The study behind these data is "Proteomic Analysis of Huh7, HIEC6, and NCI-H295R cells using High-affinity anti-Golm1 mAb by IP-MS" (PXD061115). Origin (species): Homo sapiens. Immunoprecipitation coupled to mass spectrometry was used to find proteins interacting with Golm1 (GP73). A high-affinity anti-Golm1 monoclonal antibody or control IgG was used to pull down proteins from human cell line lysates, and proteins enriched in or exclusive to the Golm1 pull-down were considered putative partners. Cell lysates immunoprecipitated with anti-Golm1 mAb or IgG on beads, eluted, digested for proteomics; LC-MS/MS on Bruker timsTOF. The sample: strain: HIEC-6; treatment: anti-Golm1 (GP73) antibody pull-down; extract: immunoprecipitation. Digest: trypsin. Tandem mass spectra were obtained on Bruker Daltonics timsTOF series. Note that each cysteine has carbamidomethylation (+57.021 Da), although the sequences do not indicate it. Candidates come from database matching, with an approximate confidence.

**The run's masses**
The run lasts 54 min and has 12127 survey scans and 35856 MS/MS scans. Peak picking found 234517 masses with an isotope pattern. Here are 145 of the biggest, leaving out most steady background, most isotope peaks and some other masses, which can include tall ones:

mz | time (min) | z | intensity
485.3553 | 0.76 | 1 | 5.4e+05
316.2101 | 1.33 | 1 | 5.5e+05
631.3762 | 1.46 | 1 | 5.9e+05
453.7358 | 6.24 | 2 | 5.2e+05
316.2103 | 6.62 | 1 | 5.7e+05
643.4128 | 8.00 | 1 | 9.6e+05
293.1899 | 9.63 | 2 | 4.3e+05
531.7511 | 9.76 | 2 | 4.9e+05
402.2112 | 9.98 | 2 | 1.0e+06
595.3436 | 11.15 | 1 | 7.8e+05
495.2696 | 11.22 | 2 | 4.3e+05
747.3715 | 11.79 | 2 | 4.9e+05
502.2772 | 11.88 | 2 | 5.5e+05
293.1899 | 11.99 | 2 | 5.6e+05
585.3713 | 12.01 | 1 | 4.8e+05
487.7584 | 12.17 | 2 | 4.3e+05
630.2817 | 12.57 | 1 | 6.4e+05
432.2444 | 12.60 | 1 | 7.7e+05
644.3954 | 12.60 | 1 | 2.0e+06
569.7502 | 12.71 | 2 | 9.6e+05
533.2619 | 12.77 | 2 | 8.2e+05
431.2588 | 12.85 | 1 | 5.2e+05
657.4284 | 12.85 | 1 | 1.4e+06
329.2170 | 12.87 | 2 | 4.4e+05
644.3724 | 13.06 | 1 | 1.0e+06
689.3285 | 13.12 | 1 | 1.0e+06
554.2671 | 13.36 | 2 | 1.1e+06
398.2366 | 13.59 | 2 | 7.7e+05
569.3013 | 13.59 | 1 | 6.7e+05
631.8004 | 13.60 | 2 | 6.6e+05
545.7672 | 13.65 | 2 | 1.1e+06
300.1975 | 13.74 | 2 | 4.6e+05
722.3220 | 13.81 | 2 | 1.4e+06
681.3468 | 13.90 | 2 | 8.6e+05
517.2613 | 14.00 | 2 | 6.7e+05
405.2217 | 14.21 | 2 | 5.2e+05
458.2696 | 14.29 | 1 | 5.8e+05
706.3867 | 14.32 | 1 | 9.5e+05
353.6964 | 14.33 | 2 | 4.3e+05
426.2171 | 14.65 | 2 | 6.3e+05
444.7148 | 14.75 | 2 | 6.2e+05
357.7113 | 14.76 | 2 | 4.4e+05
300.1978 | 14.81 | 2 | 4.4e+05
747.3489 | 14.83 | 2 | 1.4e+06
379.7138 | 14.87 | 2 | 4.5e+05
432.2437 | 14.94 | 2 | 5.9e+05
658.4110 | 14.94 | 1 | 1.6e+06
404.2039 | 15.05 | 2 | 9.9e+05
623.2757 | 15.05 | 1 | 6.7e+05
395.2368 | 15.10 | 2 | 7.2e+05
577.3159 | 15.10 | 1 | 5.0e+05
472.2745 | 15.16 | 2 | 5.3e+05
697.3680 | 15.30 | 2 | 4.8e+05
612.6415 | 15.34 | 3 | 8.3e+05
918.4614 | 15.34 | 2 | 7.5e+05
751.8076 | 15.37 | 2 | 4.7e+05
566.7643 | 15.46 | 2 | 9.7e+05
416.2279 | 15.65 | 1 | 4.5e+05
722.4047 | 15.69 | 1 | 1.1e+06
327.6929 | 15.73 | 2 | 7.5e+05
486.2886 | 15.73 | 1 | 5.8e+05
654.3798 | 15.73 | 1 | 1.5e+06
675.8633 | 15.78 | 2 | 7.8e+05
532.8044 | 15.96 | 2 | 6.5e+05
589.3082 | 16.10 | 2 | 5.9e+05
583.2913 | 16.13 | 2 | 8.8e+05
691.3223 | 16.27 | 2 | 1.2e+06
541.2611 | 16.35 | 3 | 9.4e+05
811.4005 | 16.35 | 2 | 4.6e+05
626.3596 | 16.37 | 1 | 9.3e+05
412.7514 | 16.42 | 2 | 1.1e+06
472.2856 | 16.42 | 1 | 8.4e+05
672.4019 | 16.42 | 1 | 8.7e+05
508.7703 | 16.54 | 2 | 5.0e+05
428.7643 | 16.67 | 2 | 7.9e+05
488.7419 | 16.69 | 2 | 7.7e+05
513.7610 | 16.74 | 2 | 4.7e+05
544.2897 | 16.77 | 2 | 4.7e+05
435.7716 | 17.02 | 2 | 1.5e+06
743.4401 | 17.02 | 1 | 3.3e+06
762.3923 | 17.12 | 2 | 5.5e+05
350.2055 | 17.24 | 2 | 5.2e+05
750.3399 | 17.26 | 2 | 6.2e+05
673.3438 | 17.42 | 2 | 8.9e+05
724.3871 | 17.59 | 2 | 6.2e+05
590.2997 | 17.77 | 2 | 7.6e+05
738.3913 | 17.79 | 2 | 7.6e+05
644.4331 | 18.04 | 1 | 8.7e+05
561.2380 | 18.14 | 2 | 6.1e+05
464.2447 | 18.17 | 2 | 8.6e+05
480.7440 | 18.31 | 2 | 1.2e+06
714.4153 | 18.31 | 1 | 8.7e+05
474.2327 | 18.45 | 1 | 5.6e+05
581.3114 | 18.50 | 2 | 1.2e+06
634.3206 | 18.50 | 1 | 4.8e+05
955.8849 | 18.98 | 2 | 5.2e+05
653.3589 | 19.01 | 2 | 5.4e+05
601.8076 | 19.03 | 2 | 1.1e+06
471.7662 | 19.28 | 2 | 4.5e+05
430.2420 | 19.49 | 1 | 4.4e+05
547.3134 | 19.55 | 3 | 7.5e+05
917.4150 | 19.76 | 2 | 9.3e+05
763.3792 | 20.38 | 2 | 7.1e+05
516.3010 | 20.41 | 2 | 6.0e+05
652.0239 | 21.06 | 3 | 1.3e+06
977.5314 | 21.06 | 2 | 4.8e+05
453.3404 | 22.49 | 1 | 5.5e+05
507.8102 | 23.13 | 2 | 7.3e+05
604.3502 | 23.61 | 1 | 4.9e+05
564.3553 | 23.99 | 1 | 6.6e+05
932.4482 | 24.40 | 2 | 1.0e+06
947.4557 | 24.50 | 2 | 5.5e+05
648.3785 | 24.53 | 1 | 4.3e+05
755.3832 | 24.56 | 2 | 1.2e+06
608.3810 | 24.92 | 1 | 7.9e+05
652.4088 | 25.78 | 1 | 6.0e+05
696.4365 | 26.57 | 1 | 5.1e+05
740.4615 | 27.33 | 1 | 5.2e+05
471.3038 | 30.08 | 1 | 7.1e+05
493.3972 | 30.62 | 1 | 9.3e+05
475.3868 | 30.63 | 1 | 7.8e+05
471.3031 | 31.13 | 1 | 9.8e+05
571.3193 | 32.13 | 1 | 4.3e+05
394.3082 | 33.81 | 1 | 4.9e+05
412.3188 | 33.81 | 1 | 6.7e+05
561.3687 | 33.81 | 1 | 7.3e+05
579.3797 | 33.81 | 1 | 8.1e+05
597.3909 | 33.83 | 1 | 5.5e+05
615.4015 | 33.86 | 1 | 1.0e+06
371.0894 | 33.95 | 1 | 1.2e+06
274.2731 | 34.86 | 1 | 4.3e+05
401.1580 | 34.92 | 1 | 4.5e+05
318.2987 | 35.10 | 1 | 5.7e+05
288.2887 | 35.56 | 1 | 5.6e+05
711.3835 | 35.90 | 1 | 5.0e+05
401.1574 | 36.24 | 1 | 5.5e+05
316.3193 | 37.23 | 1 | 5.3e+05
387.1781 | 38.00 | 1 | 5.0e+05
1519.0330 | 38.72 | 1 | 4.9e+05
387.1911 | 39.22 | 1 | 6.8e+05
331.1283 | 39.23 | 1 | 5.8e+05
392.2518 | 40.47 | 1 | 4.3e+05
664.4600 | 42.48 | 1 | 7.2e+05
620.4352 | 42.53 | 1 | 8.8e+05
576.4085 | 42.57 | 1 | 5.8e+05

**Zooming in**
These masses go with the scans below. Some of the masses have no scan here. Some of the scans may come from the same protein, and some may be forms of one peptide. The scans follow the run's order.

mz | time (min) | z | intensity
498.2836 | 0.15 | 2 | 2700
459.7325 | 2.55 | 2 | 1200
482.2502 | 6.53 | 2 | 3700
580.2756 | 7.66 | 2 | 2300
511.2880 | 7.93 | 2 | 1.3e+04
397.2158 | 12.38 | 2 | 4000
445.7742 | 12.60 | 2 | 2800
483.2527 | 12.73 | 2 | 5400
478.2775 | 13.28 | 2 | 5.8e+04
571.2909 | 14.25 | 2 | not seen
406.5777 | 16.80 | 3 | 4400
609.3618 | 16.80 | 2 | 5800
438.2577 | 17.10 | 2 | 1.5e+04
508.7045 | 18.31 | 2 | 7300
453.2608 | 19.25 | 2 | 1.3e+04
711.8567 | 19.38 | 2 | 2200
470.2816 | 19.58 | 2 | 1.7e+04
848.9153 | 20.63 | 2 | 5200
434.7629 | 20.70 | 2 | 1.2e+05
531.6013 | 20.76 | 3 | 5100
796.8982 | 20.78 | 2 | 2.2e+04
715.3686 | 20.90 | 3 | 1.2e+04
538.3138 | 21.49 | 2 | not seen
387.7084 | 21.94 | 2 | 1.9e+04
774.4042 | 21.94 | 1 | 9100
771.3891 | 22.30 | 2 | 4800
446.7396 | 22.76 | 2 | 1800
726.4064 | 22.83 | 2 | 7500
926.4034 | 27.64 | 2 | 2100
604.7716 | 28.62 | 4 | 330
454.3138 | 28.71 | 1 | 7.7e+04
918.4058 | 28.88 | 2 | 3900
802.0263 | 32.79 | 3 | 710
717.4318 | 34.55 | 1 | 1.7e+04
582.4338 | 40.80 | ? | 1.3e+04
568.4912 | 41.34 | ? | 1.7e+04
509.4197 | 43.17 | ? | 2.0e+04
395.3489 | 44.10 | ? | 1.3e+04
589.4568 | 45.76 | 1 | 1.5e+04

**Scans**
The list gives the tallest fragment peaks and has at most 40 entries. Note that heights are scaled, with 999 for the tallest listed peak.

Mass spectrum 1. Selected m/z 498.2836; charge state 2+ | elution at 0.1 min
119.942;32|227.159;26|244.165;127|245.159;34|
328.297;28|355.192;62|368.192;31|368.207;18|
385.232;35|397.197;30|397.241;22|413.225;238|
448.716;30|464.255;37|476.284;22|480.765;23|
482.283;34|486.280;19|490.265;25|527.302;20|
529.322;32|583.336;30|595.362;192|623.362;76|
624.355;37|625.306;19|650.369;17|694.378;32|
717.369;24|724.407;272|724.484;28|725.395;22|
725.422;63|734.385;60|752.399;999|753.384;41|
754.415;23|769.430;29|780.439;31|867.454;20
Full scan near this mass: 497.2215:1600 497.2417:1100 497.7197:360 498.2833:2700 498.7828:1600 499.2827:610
Assignments: y2 244.165 | b7-17^2+ 368.192 | a4 385.232 | b4 413.225 | b6 623.362 | y6-17 694.378 | a7 724.407 | b7 752.399
Top hit: ARGQPLEPK
Confidence: 0.90

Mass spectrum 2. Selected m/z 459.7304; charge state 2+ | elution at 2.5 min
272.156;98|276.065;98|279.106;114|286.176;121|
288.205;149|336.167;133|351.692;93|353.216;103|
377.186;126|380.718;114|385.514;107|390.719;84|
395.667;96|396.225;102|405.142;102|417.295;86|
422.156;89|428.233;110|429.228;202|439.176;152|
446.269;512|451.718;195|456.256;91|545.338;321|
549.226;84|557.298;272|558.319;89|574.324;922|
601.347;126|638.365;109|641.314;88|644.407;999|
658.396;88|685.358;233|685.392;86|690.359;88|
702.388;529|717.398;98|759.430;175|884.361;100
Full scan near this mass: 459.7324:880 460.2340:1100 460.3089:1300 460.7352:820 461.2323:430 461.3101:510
Assignments: y6^2+ 351.692 | y4 446.269 | y5-17 557.298 | y5 574.324 | y6-17 685.358 | y6 702.388
Top hit: DTQQALSR
Confidence: 0.90
Source protein: Death-associated protein kinase 1 (DAPK1, P53355)

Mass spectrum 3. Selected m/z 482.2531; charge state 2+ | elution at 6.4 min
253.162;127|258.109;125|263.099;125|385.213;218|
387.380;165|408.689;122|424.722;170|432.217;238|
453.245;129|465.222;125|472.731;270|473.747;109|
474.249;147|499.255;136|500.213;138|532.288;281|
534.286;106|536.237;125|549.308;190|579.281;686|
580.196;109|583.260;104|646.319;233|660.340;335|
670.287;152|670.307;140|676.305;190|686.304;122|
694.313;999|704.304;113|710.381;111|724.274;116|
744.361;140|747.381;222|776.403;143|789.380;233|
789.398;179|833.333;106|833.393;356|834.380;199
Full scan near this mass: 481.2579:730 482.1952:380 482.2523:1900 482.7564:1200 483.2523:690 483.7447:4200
Assignments: b2-17 253.162 | internal DF 263.099 | b3 385.213 | y3 432.217 | b4 532.288 | y4 579.281 | b5 660.340 | y5-18 676.305 | y5 694.313 | b6 789.380 | y6-17 833.393
Top hit: LRDFQER
Confidence: 0.98
Source protein: Rho guanine nucleotide exchange factor 18 (ARHGEF18, Q6ZSZ5)

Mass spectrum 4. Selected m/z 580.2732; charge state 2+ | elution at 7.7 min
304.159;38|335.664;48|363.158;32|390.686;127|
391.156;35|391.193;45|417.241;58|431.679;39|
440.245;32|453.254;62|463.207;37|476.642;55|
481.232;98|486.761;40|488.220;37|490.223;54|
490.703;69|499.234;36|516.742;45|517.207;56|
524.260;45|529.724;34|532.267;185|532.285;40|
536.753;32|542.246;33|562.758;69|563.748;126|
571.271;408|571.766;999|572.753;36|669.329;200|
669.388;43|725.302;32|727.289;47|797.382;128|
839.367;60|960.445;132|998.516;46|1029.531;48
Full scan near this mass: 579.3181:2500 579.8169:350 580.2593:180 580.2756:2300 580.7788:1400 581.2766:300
Assignments: y2 304.159 | y6-17^2+ 390.686 | y3 417.241 | y4 532.267 | precursor-18^2+ 571.271 | y5 669.329 | y6 797.382 | b7-17 839.367 | y7 960.445
Top hit: QAYQHDLER
Confidence: 0.99
Source protein: Rho guanine nucleotide exchange factor 18 (ARHGEF18, Q6ZSZ5)

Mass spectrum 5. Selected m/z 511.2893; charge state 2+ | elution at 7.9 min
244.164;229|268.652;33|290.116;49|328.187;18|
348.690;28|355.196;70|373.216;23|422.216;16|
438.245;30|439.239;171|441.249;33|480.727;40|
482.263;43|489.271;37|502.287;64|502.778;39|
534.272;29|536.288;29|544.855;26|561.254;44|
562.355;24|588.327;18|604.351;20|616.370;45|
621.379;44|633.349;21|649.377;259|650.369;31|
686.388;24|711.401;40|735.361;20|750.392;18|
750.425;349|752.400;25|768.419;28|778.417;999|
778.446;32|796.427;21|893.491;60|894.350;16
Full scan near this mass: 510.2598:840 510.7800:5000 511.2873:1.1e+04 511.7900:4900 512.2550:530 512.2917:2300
Against scan 1, the neutral mass is about 26.01 Da heavier. Shared peaks include scan 1's y2. Moved by the same mass: that scan's b4 to 439.239, b6 to 649.377, b7 to 778.417.
Assignments: y2 244.164 | b5^2+ 268.652 | y3-18 355.196 | y3 373.216 | b4-17 422.216 | b8^2+ 438.245 | b4 439.239 | precursor-18^2+ 502.287 | precursor-17^2+ 502.778 | b5 536.288 | a6 621.379 | b6 649.377 | y6 711.401 | y7-18 750.425 | y7 768.419 | b7 778.417
Top hit: [Delta:H(2)C(2)]-ARGQPLEPK
Confidence: 0.80

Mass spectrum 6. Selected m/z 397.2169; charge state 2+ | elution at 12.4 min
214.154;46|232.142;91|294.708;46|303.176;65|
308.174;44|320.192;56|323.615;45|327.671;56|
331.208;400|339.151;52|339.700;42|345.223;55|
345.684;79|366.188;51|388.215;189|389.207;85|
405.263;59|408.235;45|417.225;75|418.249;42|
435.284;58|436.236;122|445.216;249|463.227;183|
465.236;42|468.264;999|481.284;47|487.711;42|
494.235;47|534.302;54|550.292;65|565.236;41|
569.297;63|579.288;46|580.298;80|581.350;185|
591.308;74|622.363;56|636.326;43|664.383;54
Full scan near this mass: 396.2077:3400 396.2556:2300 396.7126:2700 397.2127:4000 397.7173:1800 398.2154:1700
Assignments: y2 232.142 | y3 331.208 | precursor-18^2+ 388.215 | b4-18 445.216 | b4 463.227 | y4 468.264 | y5 581.350
Top hit: [Delta:H(2)C(2)]-EGLHVGR
Confidence: 0.35
Source protein: Mitotic interactor and substrate of PLK1 (MISP, Q8IVT2), if the peptide is right

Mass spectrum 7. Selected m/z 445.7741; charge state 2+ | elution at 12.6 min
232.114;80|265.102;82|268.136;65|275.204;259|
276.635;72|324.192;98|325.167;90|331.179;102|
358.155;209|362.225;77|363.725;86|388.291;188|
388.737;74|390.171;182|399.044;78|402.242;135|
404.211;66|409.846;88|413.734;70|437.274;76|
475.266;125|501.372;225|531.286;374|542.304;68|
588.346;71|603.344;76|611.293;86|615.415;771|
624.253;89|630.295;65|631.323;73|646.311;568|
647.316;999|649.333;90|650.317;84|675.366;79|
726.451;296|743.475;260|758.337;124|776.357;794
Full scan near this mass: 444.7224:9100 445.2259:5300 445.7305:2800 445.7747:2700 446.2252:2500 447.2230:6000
Assignments: y2 275.204 | b6-18^2+ 363.725 | y3 388.291 | b3 390.171 | y4 501.372 | y5 615.415 | y6-17 726.451 | y6 743.475
Top hit: FQNLIKK
Confidence: 0.99
Source protein: Rho guanine nucleotide exchange factor 18 (ARHGEF18, Q6ZSZ5)

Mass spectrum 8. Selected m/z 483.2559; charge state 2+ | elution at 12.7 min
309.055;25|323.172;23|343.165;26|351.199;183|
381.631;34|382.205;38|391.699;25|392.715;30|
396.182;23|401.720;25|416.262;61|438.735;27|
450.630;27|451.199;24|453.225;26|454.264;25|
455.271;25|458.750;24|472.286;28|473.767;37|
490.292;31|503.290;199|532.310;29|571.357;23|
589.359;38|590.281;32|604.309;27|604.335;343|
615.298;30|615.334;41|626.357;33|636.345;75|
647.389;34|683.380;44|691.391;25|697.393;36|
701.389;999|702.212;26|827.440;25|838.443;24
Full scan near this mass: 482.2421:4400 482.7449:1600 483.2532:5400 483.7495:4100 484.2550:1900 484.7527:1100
Assignments: y6^2+ 351.199 | y7-18^2+ 392.715 | y7^2+ 401.720 | y3 416.262 | y4 503.290 | y5 604.335 | y6-18 683.380 | y6 701.389
Top hit: YTPTSQLR
Confidence: 0.99
Source protein: Neuron navigator 2 (NAV2, Q8IVL1)

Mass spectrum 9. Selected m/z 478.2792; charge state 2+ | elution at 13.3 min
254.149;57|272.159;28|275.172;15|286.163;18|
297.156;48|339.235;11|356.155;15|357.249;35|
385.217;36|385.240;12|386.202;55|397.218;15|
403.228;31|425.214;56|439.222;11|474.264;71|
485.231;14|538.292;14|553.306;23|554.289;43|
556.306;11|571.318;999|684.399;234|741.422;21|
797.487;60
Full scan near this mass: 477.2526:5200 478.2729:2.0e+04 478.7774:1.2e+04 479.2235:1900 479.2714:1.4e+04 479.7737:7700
Assignments: b3-18 254.149 | b3 272.159 | y2 275.172 | y5^2+ 286.163 | internal PAQ 297.156 | a4 357.249 | y3-18 385.217 | b4 385.240 | y3-17 386.202 | y3 403.228 | internal PAQQ 425.214 | y4 474.264 | y5-17 554.289 | y5 571.318 | y6 684.399 | y7 797.487
Top hit: GTIIPAQQK
Confidence: 0.99
Source protein: Small proline-rich protein 4 (SPRR4, Q96PI1)

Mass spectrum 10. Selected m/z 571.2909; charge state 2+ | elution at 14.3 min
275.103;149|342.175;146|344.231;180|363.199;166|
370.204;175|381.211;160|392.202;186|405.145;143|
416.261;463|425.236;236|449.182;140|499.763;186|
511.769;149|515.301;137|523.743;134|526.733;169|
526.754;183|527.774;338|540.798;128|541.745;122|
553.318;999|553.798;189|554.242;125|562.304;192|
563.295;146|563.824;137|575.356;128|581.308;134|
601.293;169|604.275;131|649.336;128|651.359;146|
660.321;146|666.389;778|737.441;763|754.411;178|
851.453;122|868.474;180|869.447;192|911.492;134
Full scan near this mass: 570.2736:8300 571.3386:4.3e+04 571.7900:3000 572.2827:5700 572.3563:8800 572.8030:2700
Assignments: b4 405.145 | y4 416.261 | y10^2+ 527.774 | y5 553.318 | y7 737.441 | y8-17 851.453 | y8 868.474
Top hit: SGEMALHVAAR
Confidence: 0.99
Source protein: Death-associated protein kinase 1 (DAPK1, P53355)

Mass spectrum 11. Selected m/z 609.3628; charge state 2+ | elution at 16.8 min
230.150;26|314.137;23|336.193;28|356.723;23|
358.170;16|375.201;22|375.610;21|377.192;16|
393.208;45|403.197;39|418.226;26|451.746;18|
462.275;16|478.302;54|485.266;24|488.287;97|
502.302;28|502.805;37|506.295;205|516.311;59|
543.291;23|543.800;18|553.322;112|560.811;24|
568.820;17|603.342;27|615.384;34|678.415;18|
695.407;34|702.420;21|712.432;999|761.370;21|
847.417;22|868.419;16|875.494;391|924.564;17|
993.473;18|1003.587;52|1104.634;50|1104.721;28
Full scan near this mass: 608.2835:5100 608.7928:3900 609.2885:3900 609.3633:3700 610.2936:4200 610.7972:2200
Assignments: internal TK 230.150 | y6^2+ 356.723 | internal TKY-18 375.201 | internal TKY 393.208 | a4 478.302 | b4-18 488.287 | y8^2+ 502.302 | b4 506.295 | y4 516.311 | b5 603.342 | y5 615.384 | y6-17 695.407 | b6 702.420 | y6 712.432 | y7 875.494 | y8 1003.587 | y9 1104.634
Top hit: ITKYPVLVER
Confidence: 0.99
Source protein: Rho guanine nucleotide exchange factor 18 (ARHGEF18, Q6ZSZ5) (or a close relative)

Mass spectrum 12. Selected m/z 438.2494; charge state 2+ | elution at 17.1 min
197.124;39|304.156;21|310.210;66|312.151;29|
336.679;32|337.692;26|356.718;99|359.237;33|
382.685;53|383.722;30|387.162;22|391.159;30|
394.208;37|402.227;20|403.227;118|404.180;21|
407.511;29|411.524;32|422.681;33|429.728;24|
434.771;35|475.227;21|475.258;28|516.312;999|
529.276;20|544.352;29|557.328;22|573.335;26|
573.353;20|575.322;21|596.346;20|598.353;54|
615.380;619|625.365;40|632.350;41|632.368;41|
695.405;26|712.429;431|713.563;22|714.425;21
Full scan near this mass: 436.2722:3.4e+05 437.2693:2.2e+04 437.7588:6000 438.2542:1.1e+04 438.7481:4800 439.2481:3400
Against scan 11, the neutral mass is about 342.23 Da lighter. Shared peaks include that scan's y4, y5, y6 and y6^2+.
Assignments: y2 304.156 | internal PVL 310.210 | y6^2+ 356.718 | y3 403.227 | y4 516.312 | y5-17 598.353 | y5 615.380 | y6-17 695.405 | y6 712.429
Top hit: YPVLVER
Confidence: 0.99
Source protein: Rho guanine nucleotide exchange factor 18 (ARHGEF18, Q6ZSZ5) (or a close relative)

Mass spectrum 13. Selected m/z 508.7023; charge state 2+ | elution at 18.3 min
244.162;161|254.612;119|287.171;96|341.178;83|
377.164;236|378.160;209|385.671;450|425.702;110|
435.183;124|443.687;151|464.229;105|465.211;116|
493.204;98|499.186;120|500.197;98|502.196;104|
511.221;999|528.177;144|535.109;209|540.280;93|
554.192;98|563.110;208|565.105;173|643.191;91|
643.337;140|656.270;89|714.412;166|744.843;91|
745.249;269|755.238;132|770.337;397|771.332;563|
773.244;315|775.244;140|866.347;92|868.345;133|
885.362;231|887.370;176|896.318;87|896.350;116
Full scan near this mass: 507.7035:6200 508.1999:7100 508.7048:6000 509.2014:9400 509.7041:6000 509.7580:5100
Assignments: no ion series assigned
Top hit: not identified

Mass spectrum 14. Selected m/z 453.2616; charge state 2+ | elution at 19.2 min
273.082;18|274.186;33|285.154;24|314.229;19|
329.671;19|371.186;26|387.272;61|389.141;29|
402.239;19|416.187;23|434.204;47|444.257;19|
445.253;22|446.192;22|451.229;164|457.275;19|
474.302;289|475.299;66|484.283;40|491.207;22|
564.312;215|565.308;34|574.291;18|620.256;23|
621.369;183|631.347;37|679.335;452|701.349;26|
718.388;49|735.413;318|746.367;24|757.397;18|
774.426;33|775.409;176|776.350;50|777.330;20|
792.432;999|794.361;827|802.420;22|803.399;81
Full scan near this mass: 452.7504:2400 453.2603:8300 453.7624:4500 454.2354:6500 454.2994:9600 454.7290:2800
Assignments: y2 274.186 | b3 285.154 | y3 387.272 | precursor-18^2+ 444.257 | y4-17 457.275 | y4 474.302 | y5 621.369 | y6-17 718.388 | y6 735.413 | y7-18 774.426 | y7-17 775.409 | y7 792.432
Top hit: IGNFSIVR
Confidence: 0.99
Source protein: Rho guanine nucleotide exchange factor 18 (ARHGEF18, Q6ZSZ5)
Likely interfering peptide: IDDIFER, 2+, precursor 454.23. Ions: y3 451.229 | y4 564.312 | y5 679.335 | y6 794.361

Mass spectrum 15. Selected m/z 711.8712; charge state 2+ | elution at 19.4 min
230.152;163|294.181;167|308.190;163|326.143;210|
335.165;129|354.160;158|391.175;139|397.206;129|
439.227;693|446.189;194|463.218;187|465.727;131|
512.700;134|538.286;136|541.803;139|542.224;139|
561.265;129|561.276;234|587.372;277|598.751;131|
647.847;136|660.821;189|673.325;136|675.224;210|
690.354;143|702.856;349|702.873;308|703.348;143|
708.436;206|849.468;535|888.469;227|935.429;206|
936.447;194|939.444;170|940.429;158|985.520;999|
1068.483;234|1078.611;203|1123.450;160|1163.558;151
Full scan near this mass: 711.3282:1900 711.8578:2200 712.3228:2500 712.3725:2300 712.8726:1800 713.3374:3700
Assignments: b5 446.189 | y5 587.372 | y11^2+ 647.847 | precursor-18^2+ 702.873 | b7-18 703.348 | y7 849.468 | b9 935.429 | y9 1078.611 | b11 1163.558
Top hit: AGDTTKFDVEVLK
Confidence: 0.99
Source protein: Inverted formin-2 (INF2, Q27J81)

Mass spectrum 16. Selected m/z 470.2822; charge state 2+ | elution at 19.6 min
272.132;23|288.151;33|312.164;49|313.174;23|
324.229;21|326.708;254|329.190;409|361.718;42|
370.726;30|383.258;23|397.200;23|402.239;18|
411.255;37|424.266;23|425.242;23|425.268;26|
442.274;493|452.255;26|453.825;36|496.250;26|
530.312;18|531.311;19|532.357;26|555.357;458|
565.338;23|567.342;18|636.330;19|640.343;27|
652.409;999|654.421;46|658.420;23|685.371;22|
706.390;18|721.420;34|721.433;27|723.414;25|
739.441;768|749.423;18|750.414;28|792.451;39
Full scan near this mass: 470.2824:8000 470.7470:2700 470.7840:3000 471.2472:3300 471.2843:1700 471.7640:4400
Assignments: b3 288.151 | y3-17 312.164 | y6^2+ 326.708 | y3 329.190 | internal LSPI 411.255 | y4-18 424.266 | y4 442.274 | y5 555.357 | y6 652.409 | y7-18 721.433 | y7 739.441
Top hit: SLSPILPGR
Confidence: 0.99
Source protein: Rho guanine nucleotide exchange factor 18 (ARHGEF18, Q6ZSZ5)

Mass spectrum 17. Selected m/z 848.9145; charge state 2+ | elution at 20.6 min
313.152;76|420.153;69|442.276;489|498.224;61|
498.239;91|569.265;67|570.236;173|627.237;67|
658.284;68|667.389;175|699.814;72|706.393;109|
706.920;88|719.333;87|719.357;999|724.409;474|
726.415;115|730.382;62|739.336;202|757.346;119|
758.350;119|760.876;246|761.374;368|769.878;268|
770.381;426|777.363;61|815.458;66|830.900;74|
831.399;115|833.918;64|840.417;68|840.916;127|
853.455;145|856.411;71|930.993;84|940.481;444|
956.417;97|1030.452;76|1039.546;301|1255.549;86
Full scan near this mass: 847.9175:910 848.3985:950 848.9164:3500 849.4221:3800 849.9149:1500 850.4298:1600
Assignments: y4 442.276 | b6 658.284 | y6 667.389 | y13^2+ 719.357 | y7 724.409 | b7-18 739.336 | b7 757.346 | y14-18^2+ 760.876 | y14-17^2+ 761.374 | y14^2+ 769.878 | y14^2+ iso1 770.381 | precursor-17^2+ 840.417 | precursor-17^2+ iso1 840.916 | y8 853.455 | y9 940.481 | b10 1030.452 | y10 1039.546 | b12 1255.549
Top hit: ASTPDWVSEGPQPGLR
Confidence: 0.99
Source protein: Mitotic interactor and substrate of PLK1 (MISP, Q8IVT2)

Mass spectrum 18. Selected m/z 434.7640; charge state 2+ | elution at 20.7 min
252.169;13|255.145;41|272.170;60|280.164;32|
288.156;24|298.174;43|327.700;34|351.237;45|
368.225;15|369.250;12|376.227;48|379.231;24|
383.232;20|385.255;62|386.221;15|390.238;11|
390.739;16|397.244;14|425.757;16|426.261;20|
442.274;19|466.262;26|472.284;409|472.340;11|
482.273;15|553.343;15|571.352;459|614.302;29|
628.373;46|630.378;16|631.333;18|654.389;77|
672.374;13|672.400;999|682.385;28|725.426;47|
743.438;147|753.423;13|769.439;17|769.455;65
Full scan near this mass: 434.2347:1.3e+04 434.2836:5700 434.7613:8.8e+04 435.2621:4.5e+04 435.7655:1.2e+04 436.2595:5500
Assignments: y2-17 255.145 | y2 272.170 | b3-18 280.164 | b3 298.174 | a4 369.250 | b4-18 379.231 | b4 397.244 | precursor-18^2+ 425.757 | y4 472.284 | y5-18 553.343 | y5 571.352
Top hit: LSPVISPR
Confidence: 0.60
Could also be: LSPVSIPR [0.20]
The order of two neighbouring residues is in doubt.
Source protein: Isoform 5 of 3',5'-cyclic-AMP phosphodiesterase 4D (PDE4D, Q08499-6) (or a close relative), if the peptide is right

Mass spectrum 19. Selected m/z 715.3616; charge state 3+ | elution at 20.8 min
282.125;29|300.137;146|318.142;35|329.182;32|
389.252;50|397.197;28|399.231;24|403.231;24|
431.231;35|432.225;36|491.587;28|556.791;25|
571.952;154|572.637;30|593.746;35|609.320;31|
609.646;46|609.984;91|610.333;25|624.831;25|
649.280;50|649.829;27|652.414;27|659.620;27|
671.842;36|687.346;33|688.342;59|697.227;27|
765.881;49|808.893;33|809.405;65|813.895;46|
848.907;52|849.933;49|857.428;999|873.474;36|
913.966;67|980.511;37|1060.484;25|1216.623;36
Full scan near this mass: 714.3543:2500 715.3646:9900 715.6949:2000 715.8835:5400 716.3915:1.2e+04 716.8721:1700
Assignments: b3-18 300.137 | b3 318.142 | b4 431.231 | y17^3+ 609.646 | y17^3+ iso1 609.984 | y11-18^2+ 649.829 | y12^2+ 687.346 | y15^2+ 808.893 | y16-17^2+ 848.907 | y16^2+ 857.428 | y17^2+ 913.966
Top hit: VSMLPSGVGPEYAERPEVAR
Confidence: 0.60
Source protein: Rho guanine nucleotide exchange factor 18 (ARHGEF18, Q6ZSZ5), if the peptide is right

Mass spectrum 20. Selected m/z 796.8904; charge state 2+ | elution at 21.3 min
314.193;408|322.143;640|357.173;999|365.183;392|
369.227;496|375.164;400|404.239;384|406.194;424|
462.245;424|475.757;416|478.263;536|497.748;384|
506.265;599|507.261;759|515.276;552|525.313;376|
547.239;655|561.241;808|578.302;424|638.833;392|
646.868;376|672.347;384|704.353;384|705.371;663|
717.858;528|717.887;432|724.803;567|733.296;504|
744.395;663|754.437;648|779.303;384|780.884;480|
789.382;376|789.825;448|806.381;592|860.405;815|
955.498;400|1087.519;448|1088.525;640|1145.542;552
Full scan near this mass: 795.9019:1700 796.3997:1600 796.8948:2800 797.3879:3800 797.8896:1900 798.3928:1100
Assignments: b3 322.143 | b4-18 375.164 | b5 506.265 | y14^2+ 717.858 | y8 860.405 | y11 1087.519
Top hit: SAYALGGLGSGICPNR
Confidence: 0.90
Source protein: Carbamoyl-phosphate synthase [ammonia], mitochondrial (CPS1, P31327)

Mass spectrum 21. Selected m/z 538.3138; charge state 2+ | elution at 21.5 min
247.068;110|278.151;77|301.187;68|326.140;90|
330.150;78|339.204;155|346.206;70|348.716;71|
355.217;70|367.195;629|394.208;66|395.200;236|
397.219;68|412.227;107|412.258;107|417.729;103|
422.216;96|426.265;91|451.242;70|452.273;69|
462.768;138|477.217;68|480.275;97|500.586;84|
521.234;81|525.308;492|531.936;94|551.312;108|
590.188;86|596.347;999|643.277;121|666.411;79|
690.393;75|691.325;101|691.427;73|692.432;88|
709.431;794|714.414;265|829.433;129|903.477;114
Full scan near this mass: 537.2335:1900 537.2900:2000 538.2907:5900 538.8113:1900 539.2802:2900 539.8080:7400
Assignments: y6^2+ 355.217 | b4 367.195 | y3-17 395.200 | y3 412.227 | internal LALQ 426.265 | b5 480.275 | y4 525.308 | b6 551.312 | y5 596.347 | y6 709.431
Top hit: [Gln->pyro-Glu]-QAALLALQHK
Confidence: 0.90
Source protein: Pericentriolar material 1 protein (PCM1, Q15154)

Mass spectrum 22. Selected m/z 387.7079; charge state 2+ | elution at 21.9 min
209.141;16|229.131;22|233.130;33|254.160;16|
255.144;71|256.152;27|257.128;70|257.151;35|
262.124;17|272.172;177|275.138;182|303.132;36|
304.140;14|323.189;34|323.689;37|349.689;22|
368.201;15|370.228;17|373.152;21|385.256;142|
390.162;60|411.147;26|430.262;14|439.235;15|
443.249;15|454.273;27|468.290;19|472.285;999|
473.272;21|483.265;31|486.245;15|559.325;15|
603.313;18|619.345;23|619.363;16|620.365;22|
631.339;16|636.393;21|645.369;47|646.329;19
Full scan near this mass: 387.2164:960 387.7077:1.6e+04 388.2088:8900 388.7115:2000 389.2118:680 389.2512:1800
Assignments: y2-18 254.160 | y2-17 255.144 | y2 272.172 | a3 275.138 | b3 303.132 | y3 385.256 | b4 390.162 | y4-18 454.273 | y4 472.285 | y5 559.325
Top hit: TNSSIPR
Confidence: 0.90
Source protein: Isoform 5 of 3',5'-cyclic-AMP phosphodiesterase 4D (PDE4D, Q08499-6) (or a close relative)

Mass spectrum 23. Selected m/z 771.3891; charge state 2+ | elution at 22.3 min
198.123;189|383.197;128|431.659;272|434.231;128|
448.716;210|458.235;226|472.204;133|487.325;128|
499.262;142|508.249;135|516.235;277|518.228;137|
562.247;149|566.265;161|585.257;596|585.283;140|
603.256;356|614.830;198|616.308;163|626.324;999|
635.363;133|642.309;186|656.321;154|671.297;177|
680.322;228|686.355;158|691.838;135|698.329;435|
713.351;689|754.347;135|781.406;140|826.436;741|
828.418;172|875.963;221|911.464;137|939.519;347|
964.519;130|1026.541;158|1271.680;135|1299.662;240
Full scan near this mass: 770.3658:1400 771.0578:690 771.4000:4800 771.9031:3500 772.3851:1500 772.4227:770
Assignments: b4-18 383.197 | y4 458.235 | b5 516.235 | b6-18 585.257 | b6 603.256 | y6 626.324 | b7-18 698.329 | y7 713.351 | y8 826.436 | y9 939.519 | y10 1026.541
Top hit: [Acetyl]-ALSSDSILSPAPDAR
Confidence: 0.40
Source protein: Mitotic interactor and substrate of PLK1 (MISP, Q8IVT2), if the peptide is right

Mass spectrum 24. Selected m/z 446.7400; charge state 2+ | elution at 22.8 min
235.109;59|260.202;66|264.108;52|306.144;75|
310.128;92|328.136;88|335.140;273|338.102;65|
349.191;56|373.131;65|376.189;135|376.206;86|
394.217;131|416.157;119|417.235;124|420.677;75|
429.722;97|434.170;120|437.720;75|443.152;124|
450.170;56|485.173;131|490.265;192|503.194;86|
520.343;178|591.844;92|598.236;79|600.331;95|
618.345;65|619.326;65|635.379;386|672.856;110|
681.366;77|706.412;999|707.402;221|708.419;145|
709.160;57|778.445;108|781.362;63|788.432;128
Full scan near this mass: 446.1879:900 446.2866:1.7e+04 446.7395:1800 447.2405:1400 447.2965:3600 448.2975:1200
Assignments: y2 260.202 | b4 373.131 | internal DFL 376.189 | y4 520.343 | y5-17 618.345 | y5 635.379 | y6 706.412
Top hit: DAADFLLK
Confidence: 0.95
Source protein: Death-associated protein kinase 1 (DAPK1, P53355)

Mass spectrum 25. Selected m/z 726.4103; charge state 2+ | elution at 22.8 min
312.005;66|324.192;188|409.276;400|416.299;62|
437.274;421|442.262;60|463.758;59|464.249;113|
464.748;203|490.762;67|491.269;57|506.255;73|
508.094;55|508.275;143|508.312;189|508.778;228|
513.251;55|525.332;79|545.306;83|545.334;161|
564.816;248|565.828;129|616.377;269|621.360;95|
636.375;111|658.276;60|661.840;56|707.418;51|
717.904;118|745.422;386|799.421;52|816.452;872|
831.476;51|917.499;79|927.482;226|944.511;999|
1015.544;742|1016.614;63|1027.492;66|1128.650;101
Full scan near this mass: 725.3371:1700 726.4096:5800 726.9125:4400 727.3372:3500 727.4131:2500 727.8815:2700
Assignments: b3 324.192 | y3 416.299 | b4 437.274 | internal AEKI 442.262 | y8-18^2+ 463.758 | y8-17^2+ 464.249 | y9^2+ 508.275 | b5 508.312 | y4 545.334 | y10^2+ 564.816 | y5 616.377 | y11^2+ 621.360 | b6 636.375 | b7 707.418 | precursor-17^2+ 717.904 | y6 745.422 | y7-17 799.421 | y7 816.452 | y8-17 927.482 | y8 944.511 | y9 1015.544 | y10 1128.650
Top hit: [Gln->pyro-Glu]-QVLLAQAEAEKIR
Confidence: 0.99
Source protein: Flotillin-2 (FLOT2, Q14254)

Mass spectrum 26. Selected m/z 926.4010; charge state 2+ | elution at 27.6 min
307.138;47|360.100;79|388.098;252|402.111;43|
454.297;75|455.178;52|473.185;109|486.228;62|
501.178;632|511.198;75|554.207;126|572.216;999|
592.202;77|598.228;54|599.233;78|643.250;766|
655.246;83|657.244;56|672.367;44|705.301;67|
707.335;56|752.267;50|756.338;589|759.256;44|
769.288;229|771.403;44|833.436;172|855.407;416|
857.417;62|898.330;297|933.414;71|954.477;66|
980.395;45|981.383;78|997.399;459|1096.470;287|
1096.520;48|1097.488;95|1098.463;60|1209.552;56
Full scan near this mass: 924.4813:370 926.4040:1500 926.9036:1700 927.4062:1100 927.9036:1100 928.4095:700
Assignments: y2 307.138 | y4 511.198 | y5 598.228 | b6 643.250 | y6 655.246 | y7-17 752.267 | b7 756.338 | y7 769.288 | b8 855.407 | y9 997.399 | y10 1096.470 | y11 1209.552
Top hit: [Delta:H(2)C(2)]-DDDTAVLVIDNGSGM[Oxidation]CK
Confidence: 0.50
Could also be: [Delta:H(2)C(2)]-DDDTVALVIDNGSGM[Oxidation]CK [0.30]
The order of two neighbouring residues is in doubt.
Source protein: POTE ankyrin domain family member E (POTEE, Q6S8J3) (or a close relative), if the peptide is right

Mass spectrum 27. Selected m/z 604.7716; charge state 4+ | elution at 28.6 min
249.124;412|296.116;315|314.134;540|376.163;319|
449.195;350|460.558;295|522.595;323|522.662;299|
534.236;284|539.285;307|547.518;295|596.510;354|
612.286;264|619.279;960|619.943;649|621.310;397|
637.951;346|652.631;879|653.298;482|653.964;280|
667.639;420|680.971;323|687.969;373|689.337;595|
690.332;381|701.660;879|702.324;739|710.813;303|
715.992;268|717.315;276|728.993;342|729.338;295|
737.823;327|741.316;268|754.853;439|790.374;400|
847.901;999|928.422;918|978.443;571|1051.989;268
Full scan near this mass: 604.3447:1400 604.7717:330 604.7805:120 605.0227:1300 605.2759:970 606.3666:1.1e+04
Assignments: b3 314.134 | y4 539.285 | y10-17^2+ 612.286 | y16^3+ 652.631 | b17^3+ 680.971 | y11^2+ 689.337 | y17^3+ 701.660 | y12^2+ 754.853 | y6 790.374 | y14^2+ 847.901 | y16^2+ 978.443 | y17^2+ 1051.989
Top hit: [Acetyl]-GDVFTCSVMHEALHNHYTQK
Confidence: 0.25

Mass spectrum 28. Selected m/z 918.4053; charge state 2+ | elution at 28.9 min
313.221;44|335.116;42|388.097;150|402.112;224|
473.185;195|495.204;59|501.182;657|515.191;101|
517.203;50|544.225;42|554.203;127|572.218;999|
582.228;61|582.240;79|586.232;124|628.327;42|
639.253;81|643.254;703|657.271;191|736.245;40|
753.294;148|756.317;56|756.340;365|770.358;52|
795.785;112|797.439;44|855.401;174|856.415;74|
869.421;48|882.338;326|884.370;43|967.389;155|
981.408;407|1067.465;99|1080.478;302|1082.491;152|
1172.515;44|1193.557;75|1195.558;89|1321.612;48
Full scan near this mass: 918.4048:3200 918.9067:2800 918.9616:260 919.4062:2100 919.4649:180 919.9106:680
Assignments: y4 495.204 | y5 582.240 | y6 639.253 | b6 643.254 | y7 753.294 | b7 756.340 | b8 855.401 | y9 981.408 | y10 1080.478 | y11 1193.557
Top hit: [Delta:H(2)C(2)]-DDDTAVLVIDNGSGMCK
Confidence: 0.30
Could also be: [Delta:H(2)C(2)]-DDDTVALVIDNGSGMCK [0.05]
The order of two neighbouring residues is in doubt.
Source protein: POTE ankyrin domain family member E (POTEE, Q6S8J3) (or a close relative), if the peptide is right

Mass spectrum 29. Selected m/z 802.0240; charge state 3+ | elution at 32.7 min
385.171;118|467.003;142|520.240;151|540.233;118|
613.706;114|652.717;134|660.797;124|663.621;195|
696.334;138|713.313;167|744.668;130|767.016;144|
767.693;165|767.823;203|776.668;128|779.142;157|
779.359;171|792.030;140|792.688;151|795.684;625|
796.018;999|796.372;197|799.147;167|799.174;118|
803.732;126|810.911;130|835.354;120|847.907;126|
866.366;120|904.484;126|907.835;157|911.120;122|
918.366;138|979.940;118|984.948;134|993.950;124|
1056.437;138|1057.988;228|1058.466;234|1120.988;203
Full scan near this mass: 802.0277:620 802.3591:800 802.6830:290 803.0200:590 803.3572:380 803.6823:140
Assignments: no ion series assigned
Top hit: unassigned

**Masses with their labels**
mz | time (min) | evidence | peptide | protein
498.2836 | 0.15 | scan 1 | ARGQPLEPK | -
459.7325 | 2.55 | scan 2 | DTQQALSR | DAPK1
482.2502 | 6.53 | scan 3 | LRDFQER | ARHGEF18
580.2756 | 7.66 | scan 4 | QAYQHDLER | ARHGEF18
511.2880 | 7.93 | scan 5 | [Delta:H(2)C(2)]-ARGQPLEPK (uncertain) | -
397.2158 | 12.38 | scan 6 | [Delta:H(2)C(2)]-EGLHVGR (only a guess) | MISP, if the peptide is right
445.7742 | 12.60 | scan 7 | FQNLIKK | ARHGEF18
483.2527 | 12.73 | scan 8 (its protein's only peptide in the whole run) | YTPTSQLR | NAV2 (rests on one peptide)
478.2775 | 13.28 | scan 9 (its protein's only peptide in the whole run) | GTIIPAQQK | SPRR4 (rests on one peptide)
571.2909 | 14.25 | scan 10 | SGEMALHVAAR | DAPK1
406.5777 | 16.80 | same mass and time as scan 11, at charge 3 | ITKYPVLVER | ARHGEF18 (or a close relative)
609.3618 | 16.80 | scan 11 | ITKYPVLVER | ARHGEF18 (or a close relative)
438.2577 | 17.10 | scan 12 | YPVLVER | ARHGEF18 (or a close relative)
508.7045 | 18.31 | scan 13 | unknown | -
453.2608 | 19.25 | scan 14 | IGNFSIVR | ARHGEF18
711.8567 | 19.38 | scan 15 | AGDTTKFDVEVLK | INF2
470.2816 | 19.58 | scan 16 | SLSPILPGR | ARHGEF18
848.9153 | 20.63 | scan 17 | ASTPDWVSEGPQPGLR | MISP
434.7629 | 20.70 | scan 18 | LSPVISPR (uncertain) | PDE4D (or a close relative), if the peptide is right
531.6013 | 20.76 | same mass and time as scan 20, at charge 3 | SAYALGGLGSGICPNR | CPS1
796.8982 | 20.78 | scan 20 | SAYALGGLGSGICPNR | CPS1
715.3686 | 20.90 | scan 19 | VSMLPSGVGPEYAERPEVAR (uncertain) | ARHGEF18, if the peptide is right
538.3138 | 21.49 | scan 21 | [Gln->pyro-Glu]-QAALLALQHK | PCM1
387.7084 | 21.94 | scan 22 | TNSSIPR | PDE4D (or a close relative)
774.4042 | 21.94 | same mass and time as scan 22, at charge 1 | TNSSIPR | PDE4D (or a close relative)
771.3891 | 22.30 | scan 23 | [Acetyl]-ALSSDSILSPAPDAR (only a guess) | MISP, if the peptide is right
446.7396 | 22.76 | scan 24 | DAADFLLK | DAPK1
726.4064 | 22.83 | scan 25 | [Gln->pyro-Glu]-QVLLAQAEAEKIR | FLOT2
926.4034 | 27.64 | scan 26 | [Delta:H(2)C(2)]-DDDTAVLVIDNGSGM[Oxidation]CK (uncertain) | POTEE (or a close relative), if the peptide is right
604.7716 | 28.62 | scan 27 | [Acetyl]-GDVFTCSVMHEALHNHYTQK (only a guess) | -
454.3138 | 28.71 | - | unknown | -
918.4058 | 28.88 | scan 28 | [Delta:H(2)C(2)]-DDDTAVLVIDNGSGMCK (only a guess) | POTEE (or a close relative), if the peptide is right
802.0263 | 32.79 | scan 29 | unknown | -
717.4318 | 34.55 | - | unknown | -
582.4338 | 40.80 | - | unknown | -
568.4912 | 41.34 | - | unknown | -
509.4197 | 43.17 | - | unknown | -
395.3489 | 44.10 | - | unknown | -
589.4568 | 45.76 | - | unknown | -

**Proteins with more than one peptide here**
- Scans 2, 10 and 24: 3 peptides of Death-associated protein kinase 1 (DAPK1, P53355). These scans cover residues 279-286, 444-454 and 1387-1394 of its 1430 residues.
- Scans 3, 4, 7, 11, 12, 14 and 16: 7 peptides of Rho guanine nucleotide exchange factor 18 (ARHGEF18, Q6ZSZ5). These scans cover residues 574-588, 603-612, 813-819, 1114-1122 and 1289-1297 of its 1361 residues. 2 of the peptides could also come from a close relative. Scan 19 may belong here too.